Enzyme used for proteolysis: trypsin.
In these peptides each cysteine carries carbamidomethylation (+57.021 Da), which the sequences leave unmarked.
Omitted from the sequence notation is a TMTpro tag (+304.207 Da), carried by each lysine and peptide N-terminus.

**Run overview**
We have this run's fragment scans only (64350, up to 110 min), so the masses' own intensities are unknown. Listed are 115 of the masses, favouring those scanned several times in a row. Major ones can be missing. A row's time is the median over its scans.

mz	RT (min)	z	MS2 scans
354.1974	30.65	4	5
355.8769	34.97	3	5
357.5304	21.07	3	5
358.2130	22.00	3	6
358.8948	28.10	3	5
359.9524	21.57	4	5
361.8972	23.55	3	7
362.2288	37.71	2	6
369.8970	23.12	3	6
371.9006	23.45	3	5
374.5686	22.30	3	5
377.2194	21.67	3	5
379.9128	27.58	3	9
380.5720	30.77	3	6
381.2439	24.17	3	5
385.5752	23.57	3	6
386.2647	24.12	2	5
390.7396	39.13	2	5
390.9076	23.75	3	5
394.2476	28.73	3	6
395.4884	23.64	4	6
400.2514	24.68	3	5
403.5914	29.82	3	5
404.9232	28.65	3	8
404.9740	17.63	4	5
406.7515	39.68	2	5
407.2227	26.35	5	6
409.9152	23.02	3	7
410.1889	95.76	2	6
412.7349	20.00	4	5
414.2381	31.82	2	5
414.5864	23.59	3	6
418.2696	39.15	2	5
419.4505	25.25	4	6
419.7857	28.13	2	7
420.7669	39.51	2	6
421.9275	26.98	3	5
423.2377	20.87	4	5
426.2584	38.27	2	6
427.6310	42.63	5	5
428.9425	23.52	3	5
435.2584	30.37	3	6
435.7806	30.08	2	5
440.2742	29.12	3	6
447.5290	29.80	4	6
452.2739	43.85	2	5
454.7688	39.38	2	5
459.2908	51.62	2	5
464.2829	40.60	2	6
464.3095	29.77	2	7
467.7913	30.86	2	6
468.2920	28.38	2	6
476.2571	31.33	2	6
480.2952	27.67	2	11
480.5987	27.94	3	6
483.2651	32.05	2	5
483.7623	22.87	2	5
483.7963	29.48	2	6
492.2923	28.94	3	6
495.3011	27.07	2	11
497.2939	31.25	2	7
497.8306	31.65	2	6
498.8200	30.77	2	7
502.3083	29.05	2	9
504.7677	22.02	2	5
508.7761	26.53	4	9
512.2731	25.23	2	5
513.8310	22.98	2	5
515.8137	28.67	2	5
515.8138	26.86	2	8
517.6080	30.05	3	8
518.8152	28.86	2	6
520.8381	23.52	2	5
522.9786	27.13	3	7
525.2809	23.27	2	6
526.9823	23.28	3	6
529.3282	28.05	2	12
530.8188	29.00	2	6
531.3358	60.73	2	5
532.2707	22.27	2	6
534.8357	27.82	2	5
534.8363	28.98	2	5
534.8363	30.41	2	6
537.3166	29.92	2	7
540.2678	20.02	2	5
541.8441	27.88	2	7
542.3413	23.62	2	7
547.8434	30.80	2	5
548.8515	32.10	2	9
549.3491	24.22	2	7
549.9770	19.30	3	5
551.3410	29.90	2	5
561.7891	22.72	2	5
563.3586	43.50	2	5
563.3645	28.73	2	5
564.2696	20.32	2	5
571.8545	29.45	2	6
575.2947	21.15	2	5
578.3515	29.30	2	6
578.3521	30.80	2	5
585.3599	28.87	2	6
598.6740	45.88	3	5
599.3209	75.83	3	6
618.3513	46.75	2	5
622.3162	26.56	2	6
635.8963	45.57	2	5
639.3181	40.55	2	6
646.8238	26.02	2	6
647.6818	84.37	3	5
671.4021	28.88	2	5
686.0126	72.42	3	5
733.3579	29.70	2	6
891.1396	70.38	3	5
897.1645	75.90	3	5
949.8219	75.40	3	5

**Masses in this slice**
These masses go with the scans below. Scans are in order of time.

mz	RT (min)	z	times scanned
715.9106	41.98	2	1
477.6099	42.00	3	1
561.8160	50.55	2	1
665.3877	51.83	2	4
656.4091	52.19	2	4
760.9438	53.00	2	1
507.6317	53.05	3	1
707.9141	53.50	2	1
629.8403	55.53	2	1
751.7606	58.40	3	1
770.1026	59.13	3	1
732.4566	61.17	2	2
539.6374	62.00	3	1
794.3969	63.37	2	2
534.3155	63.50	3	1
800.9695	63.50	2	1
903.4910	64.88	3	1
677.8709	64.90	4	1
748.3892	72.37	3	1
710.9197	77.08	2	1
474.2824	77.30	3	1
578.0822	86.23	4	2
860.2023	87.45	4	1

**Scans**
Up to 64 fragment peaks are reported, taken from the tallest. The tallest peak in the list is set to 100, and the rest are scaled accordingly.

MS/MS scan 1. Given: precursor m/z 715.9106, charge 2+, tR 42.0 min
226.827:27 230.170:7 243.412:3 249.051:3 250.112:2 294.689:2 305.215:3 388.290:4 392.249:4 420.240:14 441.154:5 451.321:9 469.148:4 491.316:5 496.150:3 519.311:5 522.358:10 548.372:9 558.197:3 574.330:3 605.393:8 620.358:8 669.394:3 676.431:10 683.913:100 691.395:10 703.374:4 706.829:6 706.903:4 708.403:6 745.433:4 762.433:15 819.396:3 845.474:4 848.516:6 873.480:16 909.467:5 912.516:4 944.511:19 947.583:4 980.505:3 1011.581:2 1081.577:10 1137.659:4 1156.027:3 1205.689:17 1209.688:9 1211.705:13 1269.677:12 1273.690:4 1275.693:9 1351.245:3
Ions assigned:
* 451.321 = y1
* 522.358 = y2
* 669.394 = y3
* 912.516 = y6
* 1011.581 = y7
* 420.240 = b1
* 519.311 = b2
* 620.358 = b3
* 691.395 = b4
* 762.433 = b5
* 909.467 = b6
* 980.505 = b7
* 605.393 = y3-CH4SO
* 676.431 = y4-CH4SO
* 848.516 = y6-CH4SO
* 947.583 = y7-CH4SO
* 845.474 = b6-CH4SO
* 392.249 = a1
* 491.316 = a2
* 683.913 = p-CH4SO(2+)
* 706.903 = p-H2O(2+)
* 305.215 = tag ion
Peptide: DVTAAM(+15.99)AK (prob. 0.99)

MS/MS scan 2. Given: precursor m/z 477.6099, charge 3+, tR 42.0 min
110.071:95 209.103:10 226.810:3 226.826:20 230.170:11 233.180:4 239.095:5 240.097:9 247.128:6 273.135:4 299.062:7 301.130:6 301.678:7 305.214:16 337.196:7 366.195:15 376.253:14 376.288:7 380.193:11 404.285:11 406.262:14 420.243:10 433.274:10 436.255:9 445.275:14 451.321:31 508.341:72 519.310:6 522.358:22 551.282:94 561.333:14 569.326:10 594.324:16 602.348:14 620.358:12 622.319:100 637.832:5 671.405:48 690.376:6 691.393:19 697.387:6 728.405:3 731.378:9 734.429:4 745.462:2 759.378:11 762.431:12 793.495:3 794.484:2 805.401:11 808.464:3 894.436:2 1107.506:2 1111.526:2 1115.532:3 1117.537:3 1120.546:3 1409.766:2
Same neutral mass as scan 1, at another charge and at about the same time. The peaks in common include that scan's b1, b2, b3, b4, b5, y1 and y2.
Ions assigned:
* 451.321 = y1
* 522.358 = y2
* 420.243 = b1
* 519.310 = b2
* 620.358 = b3
* 691.393 = b4
* 762.431 = b5
* 602.348 = b3-H2O
* 305.214 = tag ion
Peptide: DVTAAM(+15.99)AK (prob. 0.90)
Probable second peptide in the scan: MDAHYGK [z=3] - y2 508.341, b2 551.282, b3 622.319, y3 671.405, b4 759.378, y4 808.464

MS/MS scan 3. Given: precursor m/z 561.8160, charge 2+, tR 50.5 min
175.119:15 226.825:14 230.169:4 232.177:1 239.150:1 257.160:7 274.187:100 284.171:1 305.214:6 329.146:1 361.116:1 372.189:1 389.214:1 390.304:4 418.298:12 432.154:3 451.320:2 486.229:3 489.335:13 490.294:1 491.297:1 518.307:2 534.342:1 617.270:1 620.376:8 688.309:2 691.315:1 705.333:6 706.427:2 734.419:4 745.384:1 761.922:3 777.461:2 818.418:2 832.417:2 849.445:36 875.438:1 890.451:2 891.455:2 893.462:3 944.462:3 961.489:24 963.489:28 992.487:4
Ions assigned:
* 175.119 = y1
* 274.187 = y2
* 389.214 = y3
* 705.333 = y6
* 418.298 = b1
* 489.335 = b2
* 620.376 = b3
* 734.419 = b4
* 849.445 = b5
* 257.160 = y2-NH3
* 372.189 = y3-NH3
* 486.229 = y4-NH3
* 617.270 = y5-NH3
* 688.309 = y6-NH3
* 832.417 = b5-NH3
* 390.304 = a1
* 706.427 = a4
* 329.146 = internal NDV
* 361.116 = internal MND
* 432.154 = internal AMND
* 305.214 = tag ion
Peptide: LAMNDVR (prob. 0.99)

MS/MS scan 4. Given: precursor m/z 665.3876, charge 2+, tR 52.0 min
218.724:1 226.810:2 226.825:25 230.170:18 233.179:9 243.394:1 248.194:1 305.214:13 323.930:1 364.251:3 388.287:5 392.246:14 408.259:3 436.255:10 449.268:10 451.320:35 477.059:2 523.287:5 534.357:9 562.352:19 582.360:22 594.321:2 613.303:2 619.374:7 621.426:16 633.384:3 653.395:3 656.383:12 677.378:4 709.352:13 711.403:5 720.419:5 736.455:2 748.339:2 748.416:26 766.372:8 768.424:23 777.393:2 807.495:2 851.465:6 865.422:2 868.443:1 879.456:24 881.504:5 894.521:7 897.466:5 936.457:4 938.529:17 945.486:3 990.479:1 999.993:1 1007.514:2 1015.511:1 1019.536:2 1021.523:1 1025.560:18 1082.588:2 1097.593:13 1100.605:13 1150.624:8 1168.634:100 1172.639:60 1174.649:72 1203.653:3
Ions assigned:
* 451.320 = y1
* 582.360 = y2
* 711.403 = y3
* 768.424 = y4
* 881.504 = y5
* 938.529 = y6
* 392.246 = b1
* 449.268 = b2
* 562.352 = b3
* 619.374 = b4
* 748.416 = b5
* 879.456 = b6
* 364.251 = a1
* 534.357 = a3
* 720.419 = a5
* 851.465 = a6
* 656.383 = p-H2O(2+)
* 305.214 = tag ion
Peptide: SGLGEMK (prob. 0.99)

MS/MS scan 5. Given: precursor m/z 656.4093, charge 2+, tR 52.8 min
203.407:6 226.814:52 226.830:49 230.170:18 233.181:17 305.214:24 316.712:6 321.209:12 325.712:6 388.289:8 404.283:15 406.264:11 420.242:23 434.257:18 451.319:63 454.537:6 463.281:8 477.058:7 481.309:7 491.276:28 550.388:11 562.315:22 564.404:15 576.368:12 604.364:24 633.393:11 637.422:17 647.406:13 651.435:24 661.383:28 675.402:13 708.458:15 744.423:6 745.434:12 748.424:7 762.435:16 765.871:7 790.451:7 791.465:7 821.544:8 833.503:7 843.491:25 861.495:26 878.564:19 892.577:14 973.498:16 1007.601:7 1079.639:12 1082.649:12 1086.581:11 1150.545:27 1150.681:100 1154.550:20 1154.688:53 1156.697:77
Ions assigned:
* 451.319 = y1
* 564.404 = y2
* 651.435 = y3
* 821.544 = y5
* 878.564 = y6
* 434.257 = b1
* 491.276 = b2
* 562.315 = b3
* 661.383 = b4
* 748.424 = b5
* 861.495 = b6
* 843.491 = b6-H2O
* 406.264 = a1
* 463.281 = a2
* 633.393 = a4
* 833.503 = a6
* 647.406 = p-H2O(2+)
* 305.214 = tag ion
Peptide: EGAVSLK (prob. 0.80)

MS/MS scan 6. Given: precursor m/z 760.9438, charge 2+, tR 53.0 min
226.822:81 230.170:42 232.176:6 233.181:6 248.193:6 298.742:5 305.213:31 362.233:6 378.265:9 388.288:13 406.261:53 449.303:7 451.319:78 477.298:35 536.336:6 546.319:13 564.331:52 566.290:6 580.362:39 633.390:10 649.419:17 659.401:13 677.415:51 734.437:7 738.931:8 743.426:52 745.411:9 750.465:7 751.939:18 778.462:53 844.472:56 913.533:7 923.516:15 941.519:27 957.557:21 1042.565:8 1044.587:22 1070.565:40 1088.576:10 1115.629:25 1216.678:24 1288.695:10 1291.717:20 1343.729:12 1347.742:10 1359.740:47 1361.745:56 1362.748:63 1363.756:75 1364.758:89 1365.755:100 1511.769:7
Ions assigned:
* 451.319 = y1
* 580.362 = y2
* 743.426 = y3
* 844.472 = y4
* 957.557 = y5
* 1044.587 = y6
* 1115.629 = y7
* 406.261 = b1
* 477.298 = b2
* 564.331 = b3
* 677.415 = b4
* 778.462 = b5
* 941.519 = b6
* 1070.565 = b7
* 546.319 = b3-H2O
* 659.401 = b4-H2O
* 923.516 = b6-H2O
* 378.265 = a1
* 449.303 = a2
* 536.336 = a3
* 649.419 = a4
* 750.465 = a5
* 913.533 = a6
* 751.939 = p-H2O(2+)
* 305.213 = tag ion
Peptide: TASLTYEK (prob. 0.99)

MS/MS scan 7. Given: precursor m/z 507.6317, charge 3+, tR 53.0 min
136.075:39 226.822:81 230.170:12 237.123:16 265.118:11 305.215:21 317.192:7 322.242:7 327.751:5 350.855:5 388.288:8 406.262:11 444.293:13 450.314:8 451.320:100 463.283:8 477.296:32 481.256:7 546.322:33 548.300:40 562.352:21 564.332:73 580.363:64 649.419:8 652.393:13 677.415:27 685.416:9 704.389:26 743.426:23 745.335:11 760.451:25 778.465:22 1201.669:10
Same neutral mass as scan 6, in a different charge state and at about the same time. The peaks in common include scan 6's b1, b2, b3, b4, b5, y1, y2 and y3.
Ions assigned:
* 451.320 = y1
* 580.363 = y2
* 743.426 = y3
* 406.262 = b1
* 477.296 = b2
* 564.332 = b3
* 677.415 = b4
* 778.465 = b5
* 562.352 = y2-H2O
* 546.322 = b3-H2O
* 760.451 = b5-H2O
* 649.419 = a4
* 237.123 = internal TY-CO
* 265.118 = internal TY
* 136.075 = Y immonium
* 305.215 = tag ion
Peptide: TASLTYEK (prob. 0.99)

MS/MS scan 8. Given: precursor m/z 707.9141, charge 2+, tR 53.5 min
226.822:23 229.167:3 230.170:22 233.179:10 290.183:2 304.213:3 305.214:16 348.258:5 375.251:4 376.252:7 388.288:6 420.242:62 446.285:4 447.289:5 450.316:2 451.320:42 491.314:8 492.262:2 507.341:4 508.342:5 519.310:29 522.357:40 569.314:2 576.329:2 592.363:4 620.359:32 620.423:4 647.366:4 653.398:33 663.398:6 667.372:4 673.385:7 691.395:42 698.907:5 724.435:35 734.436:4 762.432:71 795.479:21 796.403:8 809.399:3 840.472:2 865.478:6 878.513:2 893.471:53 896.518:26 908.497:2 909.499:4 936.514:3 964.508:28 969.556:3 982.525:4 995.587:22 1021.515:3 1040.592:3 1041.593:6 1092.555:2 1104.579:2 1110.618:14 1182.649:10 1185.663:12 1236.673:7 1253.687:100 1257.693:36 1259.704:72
Relative to scan 1, the neutral mass is about 15.99 Da lighter. The peaks in common include that scan's b1, b2, b3, b4, b5, y1 and y2. Shifted by that mass: that scan's b6 to 893.471, b7 to 964.508, y3 to 653.398, y6 to 896.518, y7 to 995.587.
Ions assigned:
* 451.320 = y1
* 522.357 = y2
* 653.398 = y3
* 724.435 = y4
* 795.479 = y5
* 896.518 = y6
* 995.587 = y7
* 420.242 = b1
* 519.310 = b2
* 620.359 = b3
* 691.395 = b4
* 762.432 = b5
* 893.471 = b6
* 964.508 = b7
* 878.513 = y6-H2O
* 673.385 = b4-H2O
* 491.314 = a2
* 592.363 = a3
* 663.398 = a4
* 734.436 = a5
* 865.478 = a6
* 936.514 = a7
* 698.907 = p-H2O(2+)
* 305.214 = tag ion
Peptide: DVTAAMAK (prob. 0.99)

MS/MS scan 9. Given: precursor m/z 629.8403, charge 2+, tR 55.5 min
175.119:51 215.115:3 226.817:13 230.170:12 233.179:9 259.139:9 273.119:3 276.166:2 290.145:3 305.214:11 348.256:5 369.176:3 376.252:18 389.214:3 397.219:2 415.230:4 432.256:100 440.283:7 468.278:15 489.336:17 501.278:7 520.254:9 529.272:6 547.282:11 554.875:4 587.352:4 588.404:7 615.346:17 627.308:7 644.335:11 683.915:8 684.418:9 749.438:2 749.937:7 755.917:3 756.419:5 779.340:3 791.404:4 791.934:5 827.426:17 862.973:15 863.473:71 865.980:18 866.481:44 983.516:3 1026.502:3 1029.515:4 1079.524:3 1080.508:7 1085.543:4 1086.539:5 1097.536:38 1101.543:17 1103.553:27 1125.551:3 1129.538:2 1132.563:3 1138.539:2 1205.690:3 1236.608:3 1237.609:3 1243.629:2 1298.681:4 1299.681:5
Ions assigned:
* 175.119 = y1
* 276.166 = y2
* 432.256 = y4
* 547.282 = y5
* 644.335 = y6
* 791.404 = y7
* 468.278 = b1
* 615.346 = b2
* 827.426 = b4
* 983.516 = b6
* 259.139 = y2-NH3
* 415.230 = y4-NH3
* 529.272 = y5-H2O
* 627.308 = y6-NH3
* 440.283 = a1
* 587.352 = a2
* 369.176 = internal PN(+0.98)GV
* 305.214 = tag ion
Peptide: YFPN(+0.98)GVTR (prob. 0.99)

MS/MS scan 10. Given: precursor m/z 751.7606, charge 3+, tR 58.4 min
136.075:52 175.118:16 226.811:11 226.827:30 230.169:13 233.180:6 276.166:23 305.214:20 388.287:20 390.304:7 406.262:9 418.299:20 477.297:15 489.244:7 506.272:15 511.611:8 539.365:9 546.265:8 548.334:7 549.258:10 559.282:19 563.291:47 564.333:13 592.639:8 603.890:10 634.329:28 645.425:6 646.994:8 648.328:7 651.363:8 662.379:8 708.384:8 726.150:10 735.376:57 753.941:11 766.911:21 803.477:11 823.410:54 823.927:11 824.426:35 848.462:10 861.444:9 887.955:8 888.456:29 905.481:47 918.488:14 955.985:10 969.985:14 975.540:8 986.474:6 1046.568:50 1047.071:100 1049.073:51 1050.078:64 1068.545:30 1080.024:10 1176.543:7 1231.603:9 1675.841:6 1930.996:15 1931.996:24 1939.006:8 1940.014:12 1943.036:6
Ions assigned:
* 175.118 = y1
* 276.166 = y2
* 549.258 = y5
* 648.328 = y6
* 861.444 = y8
* 1176.543 = y11
* 918.488 = y15(2+)
* 418.299 = b1
* 645.425 = b4
* 539.365 = b5(2+)
* 603.890 = b6(2+)
* 753.941 = b9(2+)
* 803.477 = b10(2+)
* 390.304 = a1
* 305.214 = tag ion
Peptide: IGAVKEGENVVGSETR (prob. 0.90)

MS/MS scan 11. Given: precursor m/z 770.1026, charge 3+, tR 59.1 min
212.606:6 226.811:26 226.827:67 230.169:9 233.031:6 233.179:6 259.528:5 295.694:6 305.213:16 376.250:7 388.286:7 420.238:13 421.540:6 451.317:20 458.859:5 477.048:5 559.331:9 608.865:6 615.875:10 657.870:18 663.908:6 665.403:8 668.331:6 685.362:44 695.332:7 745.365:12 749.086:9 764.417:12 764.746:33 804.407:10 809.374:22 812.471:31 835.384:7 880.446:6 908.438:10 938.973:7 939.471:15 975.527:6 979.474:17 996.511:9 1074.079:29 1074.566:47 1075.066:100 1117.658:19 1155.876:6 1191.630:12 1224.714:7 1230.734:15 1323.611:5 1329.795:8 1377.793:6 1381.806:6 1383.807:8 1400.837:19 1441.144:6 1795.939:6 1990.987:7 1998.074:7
Ions assigned:
* 685.362 = y6
* 1117.658 = y7
* 559.331 = y7(2+)
* 1230.734 = y8
* 615.875 = y8(2+)
* 1329.795 = y9
* 665.403 = y9(2+)
* 1400.837 = y10
* 420.238 = b1
* 695.332 = b4
* 809.374 = b5
* 908.438 = b6
* 979.474 = b7
* 1191.630 = b9
* 812.471 = b10(2+)
* 668.331 = y6-NH3
* 1383.807 = y10-NH3
* 880.446 = a6
* 764.417 = p-NH3(3+)
* 305.213 = tag ion
Peptide: DSMGNVAVIKPGEVQR (prob. 0.99)

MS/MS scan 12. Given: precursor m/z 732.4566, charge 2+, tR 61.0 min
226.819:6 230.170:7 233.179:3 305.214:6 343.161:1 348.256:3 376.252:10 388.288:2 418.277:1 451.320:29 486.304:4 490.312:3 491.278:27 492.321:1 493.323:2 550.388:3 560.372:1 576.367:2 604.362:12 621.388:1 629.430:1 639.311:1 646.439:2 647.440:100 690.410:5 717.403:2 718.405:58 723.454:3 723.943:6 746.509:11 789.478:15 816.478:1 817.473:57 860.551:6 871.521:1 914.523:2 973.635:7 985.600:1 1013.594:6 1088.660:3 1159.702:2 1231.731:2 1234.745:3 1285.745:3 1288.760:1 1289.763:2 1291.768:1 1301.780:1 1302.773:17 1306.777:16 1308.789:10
Ions assigned:
* 451.320 = y1
* 550.388 = y2
* 647.440 = y3
* 746.509 = y4
* 860.551 = y5
* 973.635 = y6
* 1088.660 = y7
* 376.252 = b1
* 491.278 = b2
* 604.362 = b3
* 718.405 = b4
* 817.473 = b5
* 914.523 = b6
* 1013.594 = b7
* 629.430 = y3-H2O
* 348.256 = a1
* 576.367 = a3
* 690.410 = a4
* 789.478 = a5
* 985.600 = a7
* 723.454 = p-H2O(2+)
* 723.943 = p-NH3(2+)
* 343.161 = internal DLN
* 305.214 = tag ion
Peptide: ADLNVPVK (prob. 0.99)

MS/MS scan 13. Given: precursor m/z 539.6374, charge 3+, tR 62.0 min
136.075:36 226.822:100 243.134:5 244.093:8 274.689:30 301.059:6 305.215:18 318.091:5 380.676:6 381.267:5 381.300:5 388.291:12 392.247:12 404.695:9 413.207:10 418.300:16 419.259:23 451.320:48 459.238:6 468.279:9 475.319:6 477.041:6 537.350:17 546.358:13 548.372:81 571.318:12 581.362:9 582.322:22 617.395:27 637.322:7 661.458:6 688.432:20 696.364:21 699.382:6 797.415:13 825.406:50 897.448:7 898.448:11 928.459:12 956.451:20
Ions assigned:
* 451.320 = y1
* 548.372 = y2
* 274.689 = y2(2+)
* 661.458 = y3
* 419.259 = b1
* 582.322 = b2
* 696.364 = b3
* 825.406 = b4
* 956.451 = b5
* 797.415 = a4
* 244.093 = internal NE
* 136.075 = Y immonium
* 305.215 = tag ion
Peptide: NYNEMLPK (prob. 0.99)

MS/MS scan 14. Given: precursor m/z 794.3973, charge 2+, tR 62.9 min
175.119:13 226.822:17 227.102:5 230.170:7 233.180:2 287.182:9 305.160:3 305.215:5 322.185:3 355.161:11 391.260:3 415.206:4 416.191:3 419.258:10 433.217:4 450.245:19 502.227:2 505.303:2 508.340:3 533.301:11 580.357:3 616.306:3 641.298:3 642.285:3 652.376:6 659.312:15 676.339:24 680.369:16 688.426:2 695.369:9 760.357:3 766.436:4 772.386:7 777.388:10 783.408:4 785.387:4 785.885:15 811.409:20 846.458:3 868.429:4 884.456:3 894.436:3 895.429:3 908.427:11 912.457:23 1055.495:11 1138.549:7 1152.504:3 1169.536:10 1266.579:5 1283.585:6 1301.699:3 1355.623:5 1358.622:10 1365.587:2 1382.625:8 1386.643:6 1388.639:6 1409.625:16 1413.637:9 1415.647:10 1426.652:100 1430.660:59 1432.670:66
Ions assigned:
* 175.119 = y1
* 322.185 = y2
* 450.245 = y3
* 676.339 = y5
* 777.388 = y6
* 908.427 = y7
* 1055.495 = y8
* 1169.536 = y9
* 419.258 = b1
* 533.301 = b2
* 680.369 = b3
* 811.409 = b4
* 912.457 = b5
* 1138.549 = b7
* 305.160 = y2-NH3
* 433.217 = y3-NH3
* 659.312 = y5-NH3
* 760.357 = y6-NH3
* 1152.504 = y9-NH3
* 894.436 = b5-H2O
* 895.429 = b5-NH3
* 391.260 = a1
* 505.303 = a2
* 652.376 = a3
* 783.408 = a4
* 884.456 = a5
* 785.387 = p-H2O(2+)
* 785.885 = p-NH3(2+)
* 355.161 = internal PEQ
* 502.227 = internal PEQF
* 305.215 = tag ion
Peptide: NNFMTPEQFR (prob. 0.99)

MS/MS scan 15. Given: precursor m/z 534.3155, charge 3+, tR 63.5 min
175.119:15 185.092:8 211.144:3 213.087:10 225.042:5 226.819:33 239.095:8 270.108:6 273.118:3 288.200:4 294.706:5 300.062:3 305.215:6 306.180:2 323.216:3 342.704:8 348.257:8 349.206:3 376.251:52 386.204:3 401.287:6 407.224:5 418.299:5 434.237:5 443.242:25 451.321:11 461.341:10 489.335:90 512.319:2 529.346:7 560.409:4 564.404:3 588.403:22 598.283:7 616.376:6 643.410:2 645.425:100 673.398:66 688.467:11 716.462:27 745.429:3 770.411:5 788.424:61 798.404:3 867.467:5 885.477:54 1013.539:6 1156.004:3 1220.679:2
Ions assigned:
* 175.119 = y1
* 288.200 = y2
* 401.287 = y3
* 529.346 = y4
* 616.376 = y5
* 673.398 = y6
* 788.424 = y7
* 885.477 = y8
* 443.242 = y8(2+)
* 1013.539 = y10
* 376.251 = b1
* 489.335 = b2
* 588.403 = b3
* 645.425 = b4
* 716.462 = b5
* 512.319 = y4-NH3
* 770.411 = y7-H2O
* 386.204 = y7-NH3(2+)
* 867.467 = y8-H2O
* 434.237 = y8-H2O(2+)
* 348.257 = a1
* 461.341 = a2
* 560.409 = a3
* 688.467 = a5
* 185.092 = internal PD-CO
* 213.087 = internal PD
* 270.108 = internal PDG
* 273.118 = internal GSQ
* 598.283 = internal PDGSQI
* 305.215 = tag ion
Peptide: ALVGAPDGSQIIR (prob. 0.99)

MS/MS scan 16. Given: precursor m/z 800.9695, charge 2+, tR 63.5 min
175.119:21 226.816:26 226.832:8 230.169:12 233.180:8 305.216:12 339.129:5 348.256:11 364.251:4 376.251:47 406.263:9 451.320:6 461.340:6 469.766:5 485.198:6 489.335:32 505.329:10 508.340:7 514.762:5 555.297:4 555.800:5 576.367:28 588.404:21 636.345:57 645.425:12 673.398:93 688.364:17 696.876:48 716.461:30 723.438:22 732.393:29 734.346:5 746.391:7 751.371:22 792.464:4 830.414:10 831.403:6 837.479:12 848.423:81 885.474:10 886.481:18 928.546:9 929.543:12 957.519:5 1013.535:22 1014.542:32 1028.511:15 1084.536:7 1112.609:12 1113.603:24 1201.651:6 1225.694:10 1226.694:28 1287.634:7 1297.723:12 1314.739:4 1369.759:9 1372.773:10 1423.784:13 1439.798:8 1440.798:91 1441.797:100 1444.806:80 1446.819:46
The same neutral mass as scan 15, at another charge and at about the same time. Recurring here: scan 15's b2, b3, b4, b5, y1, y6, y8 and y10.
Ions assigned:
* 175.119 = y1
* 673.398 = y6
* 885.474 = y8
* 1013.535 = y10
* 1112.609 = y11
* 1225.694 = y12
* 376.251 = b1
* 489.335 = b2
* 588.404 = b3
* 645.425 = b4
* 716.461 = b5
* 928.546 = b7
* 348.256 = a1
* 461.340 = a2
* 792.464 = p-NH3(2+)
* 485.198 = internal PDGSQ
* 305.216 = tag ion
Peptide: ALVGAPDGSQIIR (prob. 0.99)

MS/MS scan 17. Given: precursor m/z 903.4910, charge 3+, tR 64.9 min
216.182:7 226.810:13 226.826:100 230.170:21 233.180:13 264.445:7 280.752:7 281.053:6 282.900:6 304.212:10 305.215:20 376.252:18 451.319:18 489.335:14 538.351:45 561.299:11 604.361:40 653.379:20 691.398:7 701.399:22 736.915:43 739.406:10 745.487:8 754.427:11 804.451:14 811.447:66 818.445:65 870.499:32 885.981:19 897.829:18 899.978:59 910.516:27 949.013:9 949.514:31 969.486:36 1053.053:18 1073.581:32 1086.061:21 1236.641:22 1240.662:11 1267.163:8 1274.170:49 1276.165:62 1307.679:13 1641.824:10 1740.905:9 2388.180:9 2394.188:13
Ions assigned:
* 451.319 = y1
* 538.351 = y2
* 653.379 = y3
* 754.427 = y4
* 811.447 = y5
* 910.516 = y6
* 1073.581 = y7
* 1236.641 = y8
* 1307.679 = y9
* 870.499 = y10(2+)
* 1053.053 = y13(2+)
* 376.252 = b1
* 489.335 = b2
* 604.361 = b3
* 691.398 = b4
* 969.486 = b6
* 701.399 = b7(2+)
* 736.915 = b8(2+)
* 818.445 = b9(2+)
* 899.978 = b10(2+)
* 949.514 = b11(2+)
* 1086.061 = b14(2+)
* 305.215 = tag ion
Peptide: ALDSYDKAYYVGTDSK (prob. 0.99)

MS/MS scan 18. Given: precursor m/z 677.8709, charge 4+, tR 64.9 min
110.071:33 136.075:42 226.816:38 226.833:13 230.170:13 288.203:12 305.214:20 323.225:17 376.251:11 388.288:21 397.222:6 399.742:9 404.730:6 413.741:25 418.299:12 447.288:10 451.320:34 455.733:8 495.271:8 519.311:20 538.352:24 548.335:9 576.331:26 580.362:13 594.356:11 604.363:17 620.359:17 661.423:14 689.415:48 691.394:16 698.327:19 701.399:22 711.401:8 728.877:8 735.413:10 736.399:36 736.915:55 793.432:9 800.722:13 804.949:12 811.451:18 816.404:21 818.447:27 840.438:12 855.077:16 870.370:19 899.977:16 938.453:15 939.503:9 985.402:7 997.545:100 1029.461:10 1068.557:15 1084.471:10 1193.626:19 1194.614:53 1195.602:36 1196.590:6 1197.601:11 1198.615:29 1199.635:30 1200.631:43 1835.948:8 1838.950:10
The same neutral mass as scan 17, in a different charge state and at about the same time. Shared peaks include that scan's b4, b7(2+), b8(2+), b9(2+), b10(2+), y1, y2 and y5.
Ions assigned:
* 451.320 = y1
* 538.352 = y2
* 811.451 = y5
* 376.251 = b1
* 604.363 = b3
* 691.394 = b4
* 701.399 = b7(2+)
* 736.915 = b8(2+)
* 818.447 = b9(2+)
* 899.977 = b10(2+)
* 793.432 = y5-H2O
* 397.222 = y5-H2O(2+)
* 711.401 = internal YDK
* 136.075 = Y immonium
* 305.214 = tag ion
Peptide: ALDSYDKAYYVGTDSK (prob. 0.99)

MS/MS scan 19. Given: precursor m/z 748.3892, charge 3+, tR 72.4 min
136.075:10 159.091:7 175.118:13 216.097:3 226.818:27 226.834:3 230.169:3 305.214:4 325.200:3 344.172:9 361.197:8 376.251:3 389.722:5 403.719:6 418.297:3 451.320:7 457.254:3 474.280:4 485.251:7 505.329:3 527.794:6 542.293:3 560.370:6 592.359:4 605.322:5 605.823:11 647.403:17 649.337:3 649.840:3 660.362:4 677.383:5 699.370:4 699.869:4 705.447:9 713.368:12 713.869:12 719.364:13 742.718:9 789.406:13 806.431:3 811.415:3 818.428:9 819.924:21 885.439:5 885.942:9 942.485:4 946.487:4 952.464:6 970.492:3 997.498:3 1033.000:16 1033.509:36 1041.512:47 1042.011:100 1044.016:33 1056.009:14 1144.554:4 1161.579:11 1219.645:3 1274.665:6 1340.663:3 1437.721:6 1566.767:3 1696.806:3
Ions assigned:
* 175.118 = y1
* 361.197 = y2
* 474.280 = y3
* 605.322 = y4
* 719.364 = y5
* 818.428 = y6
* 946.487 = y7
* 1033.509 = y8
* 1161.579 = y9
* 1274.665 = y10
* 1437.721 = y11
* 1566.767 = y12
* 677.383 = b3
* 806.431 = b4
* 403.719 = b4(2+)
* 485.251 = b5(2+)
* 605.823 = b7(2+)
* 649.337 = b8(2+)
* 713.368 = b9(2+)
* 819.924 = b11(2+)
* 885.439 = b12(2+)
* 344.172 = y2-NH3
* 457.254 = y3-NH3
* 1144.554 = y9-NH3
* 660.362 = b3-NH3
* 789.406 = b4-NH3
* 952.464 = b5-NH3
* 811.415 = b11-NH3(2+)
* 742.718 = p-NH3(3+)
* 216.097 = internal QS
* 136.075 = Y immonium
* 159.091 = W immonium
* 305.214 = tag ion
* 649.840 = b8(2+)+i
* 713.869 = b9(2+)+i
* 885.942 = b12(2+)+i
Peptide: SREEYLQSQVNMLWR (prob. 0.99)

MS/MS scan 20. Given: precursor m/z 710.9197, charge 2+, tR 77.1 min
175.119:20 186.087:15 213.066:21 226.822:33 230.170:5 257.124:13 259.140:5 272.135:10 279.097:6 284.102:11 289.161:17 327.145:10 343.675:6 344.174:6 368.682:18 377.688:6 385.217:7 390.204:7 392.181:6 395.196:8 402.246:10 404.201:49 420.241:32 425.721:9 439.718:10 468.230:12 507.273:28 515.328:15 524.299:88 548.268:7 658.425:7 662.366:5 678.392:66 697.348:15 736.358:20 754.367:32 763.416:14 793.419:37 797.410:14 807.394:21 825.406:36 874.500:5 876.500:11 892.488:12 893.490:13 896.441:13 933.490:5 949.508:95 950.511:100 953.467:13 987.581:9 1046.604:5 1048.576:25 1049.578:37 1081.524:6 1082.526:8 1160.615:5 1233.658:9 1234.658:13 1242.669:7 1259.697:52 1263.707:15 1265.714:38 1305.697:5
Ions assigned:
* 175.119 = y1
* 658.425 = y6
* 874.500 = y8
* 987.581 = y9
* 763.416 = b4
* 876.500 = b5
* 1046.604 = b7
* 259.140 = y2-NH3
Peptide: ELSELIGVTR (prob. 0.90)

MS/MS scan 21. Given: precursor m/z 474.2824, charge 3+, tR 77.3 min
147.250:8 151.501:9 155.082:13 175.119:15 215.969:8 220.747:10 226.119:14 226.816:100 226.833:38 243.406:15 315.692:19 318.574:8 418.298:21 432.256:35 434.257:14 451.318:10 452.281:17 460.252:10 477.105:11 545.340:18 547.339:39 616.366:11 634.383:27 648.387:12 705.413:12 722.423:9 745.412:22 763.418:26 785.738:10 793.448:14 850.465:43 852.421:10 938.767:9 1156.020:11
Ions assigned:
* 175.119 = y1
* 432.256 = y4
* 545.340 = y5
* 434.257 = b1
* 547.339 = b2
* 763.418 = b4
* 616.366 = b3-H2O
* 745.412 = b4-H2O
Peptide: ELSELIGVTR (prob. 0.99)

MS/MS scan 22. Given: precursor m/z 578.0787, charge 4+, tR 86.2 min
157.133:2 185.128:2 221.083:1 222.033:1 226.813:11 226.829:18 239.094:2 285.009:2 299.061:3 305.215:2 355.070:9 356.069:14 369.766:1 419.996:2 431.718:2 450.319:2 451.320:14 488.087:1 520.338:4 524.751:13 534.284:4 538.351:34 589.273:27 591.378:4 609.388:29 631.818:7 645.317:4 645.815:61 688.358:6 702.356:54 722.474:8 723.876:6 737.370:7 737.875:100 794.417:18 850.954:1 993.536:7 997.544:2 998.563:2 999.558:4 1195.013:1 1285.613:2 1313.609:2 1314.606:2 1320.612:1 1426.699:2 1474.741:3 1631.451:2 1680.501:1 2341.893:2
Ions assigned:
* 451.320 = y1
* 538.351 = y2
* 609.388 = y3
* 722.474 = y4
* 534.284 = b2
* 431.718 = b5(2+)
* 524.751 = b7(2+)
* 589.273 = b8(2+)
* 645.815 = b9(2+)
* 702.356 = b10(2+)
* 1474.741 = b11
* 737.875 = b11(2+)
* 794.417 = b12(2+)
* 850.954 = b13(2+)
* 520.338 = y2-H2O
* 591.378 = y3-H2O
* 157.133 = internal LA-CO
* 185.128 = internal LA
* 305.215 = tag ion
Peptide: NDGRDADELLAILASK (prob. 0.99)

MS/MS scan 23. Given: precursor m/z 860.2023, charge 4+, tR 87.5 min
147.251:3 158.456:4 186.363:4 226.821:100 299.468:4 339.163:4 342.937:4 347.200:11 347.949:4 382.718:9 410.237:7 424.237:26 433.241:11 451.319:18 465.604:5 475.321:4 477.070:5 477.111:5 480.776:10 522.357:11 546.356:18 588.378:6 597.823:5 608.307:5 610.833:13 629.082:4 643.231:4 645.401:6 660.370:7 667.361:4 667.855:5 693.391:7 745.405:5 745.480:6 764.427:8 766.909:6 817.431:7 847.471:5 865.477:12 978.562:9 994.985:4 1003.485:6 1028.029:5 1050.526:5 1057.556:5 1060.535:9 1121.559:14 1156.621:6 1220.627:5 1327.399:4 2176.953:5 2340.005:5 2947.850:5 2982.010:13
Ions assigned:
* 451.319 = y1
* 588.378 = y2
* 645.401 = y3
* 1050.526 = y6
* 1121.559 = y7
* 1220.627 = y8
* 667.361 = y9(2+)
* 766.909 = y11(2+)
* 817.431 = y12(2+)
* 475.321 = b2
* 546.356 = b3
* 693.391 = b4
* 764.427 = b5
* 865.477 = b6
* 978.562 = b7
* 1057.556 = y7-CH4SO
* 1156.621 = y8-CH4SO
* 994.985 = y15-NH3(2+)
* 847.471 = b6-H2O
Peptide: LGAM(+15.99)ATINQVIDQETAQLVAEEM(+15.99)GHK (prob. 0.99)

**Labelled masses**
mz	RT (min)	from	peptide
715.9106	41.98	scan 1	DVTAAM(+15.99)AK
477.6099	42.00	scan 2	DVTAAM(+15.99)AK
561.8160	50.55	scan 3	LAMNDVR
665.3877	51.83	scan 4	SGLGEMK
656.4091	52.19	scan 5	EGAVSLK (uncertain)
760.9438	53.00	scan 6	TASLTYEK
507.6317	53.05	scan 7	TASLTYEK
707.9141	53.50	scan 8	DVTAAMAK
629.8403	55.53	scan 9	YFPN(+0.98)GVTR
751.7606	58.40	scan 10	IGAVKEGENVVGSETR
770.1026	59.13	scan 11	DSMGNVAVIKPGEVQR
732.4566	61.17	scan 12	ADLNVPVK
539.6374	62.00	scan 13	NYNEMLPK
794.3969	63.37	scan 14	NNFMTPEQFR
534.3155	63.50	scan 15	ALVGAPDGSQIIR
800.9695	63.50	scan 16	ALVGAPDGSQIIR
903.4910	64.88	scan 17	ALDSYDKAYYVGTDSK
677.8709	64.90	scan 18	ALDSYDKAYYVGTDSK
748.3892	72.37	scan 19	SREEYLQSQVNMLWR
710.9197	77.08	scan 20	ELSELIGVTR
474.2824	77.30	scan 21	ELSELIGVTR
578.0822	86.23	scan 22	NDGRDADELLAILASK
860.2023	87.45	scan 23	LGAM(+15.99)ATINQVIDQETAQLVAEEM(+15.99)GHK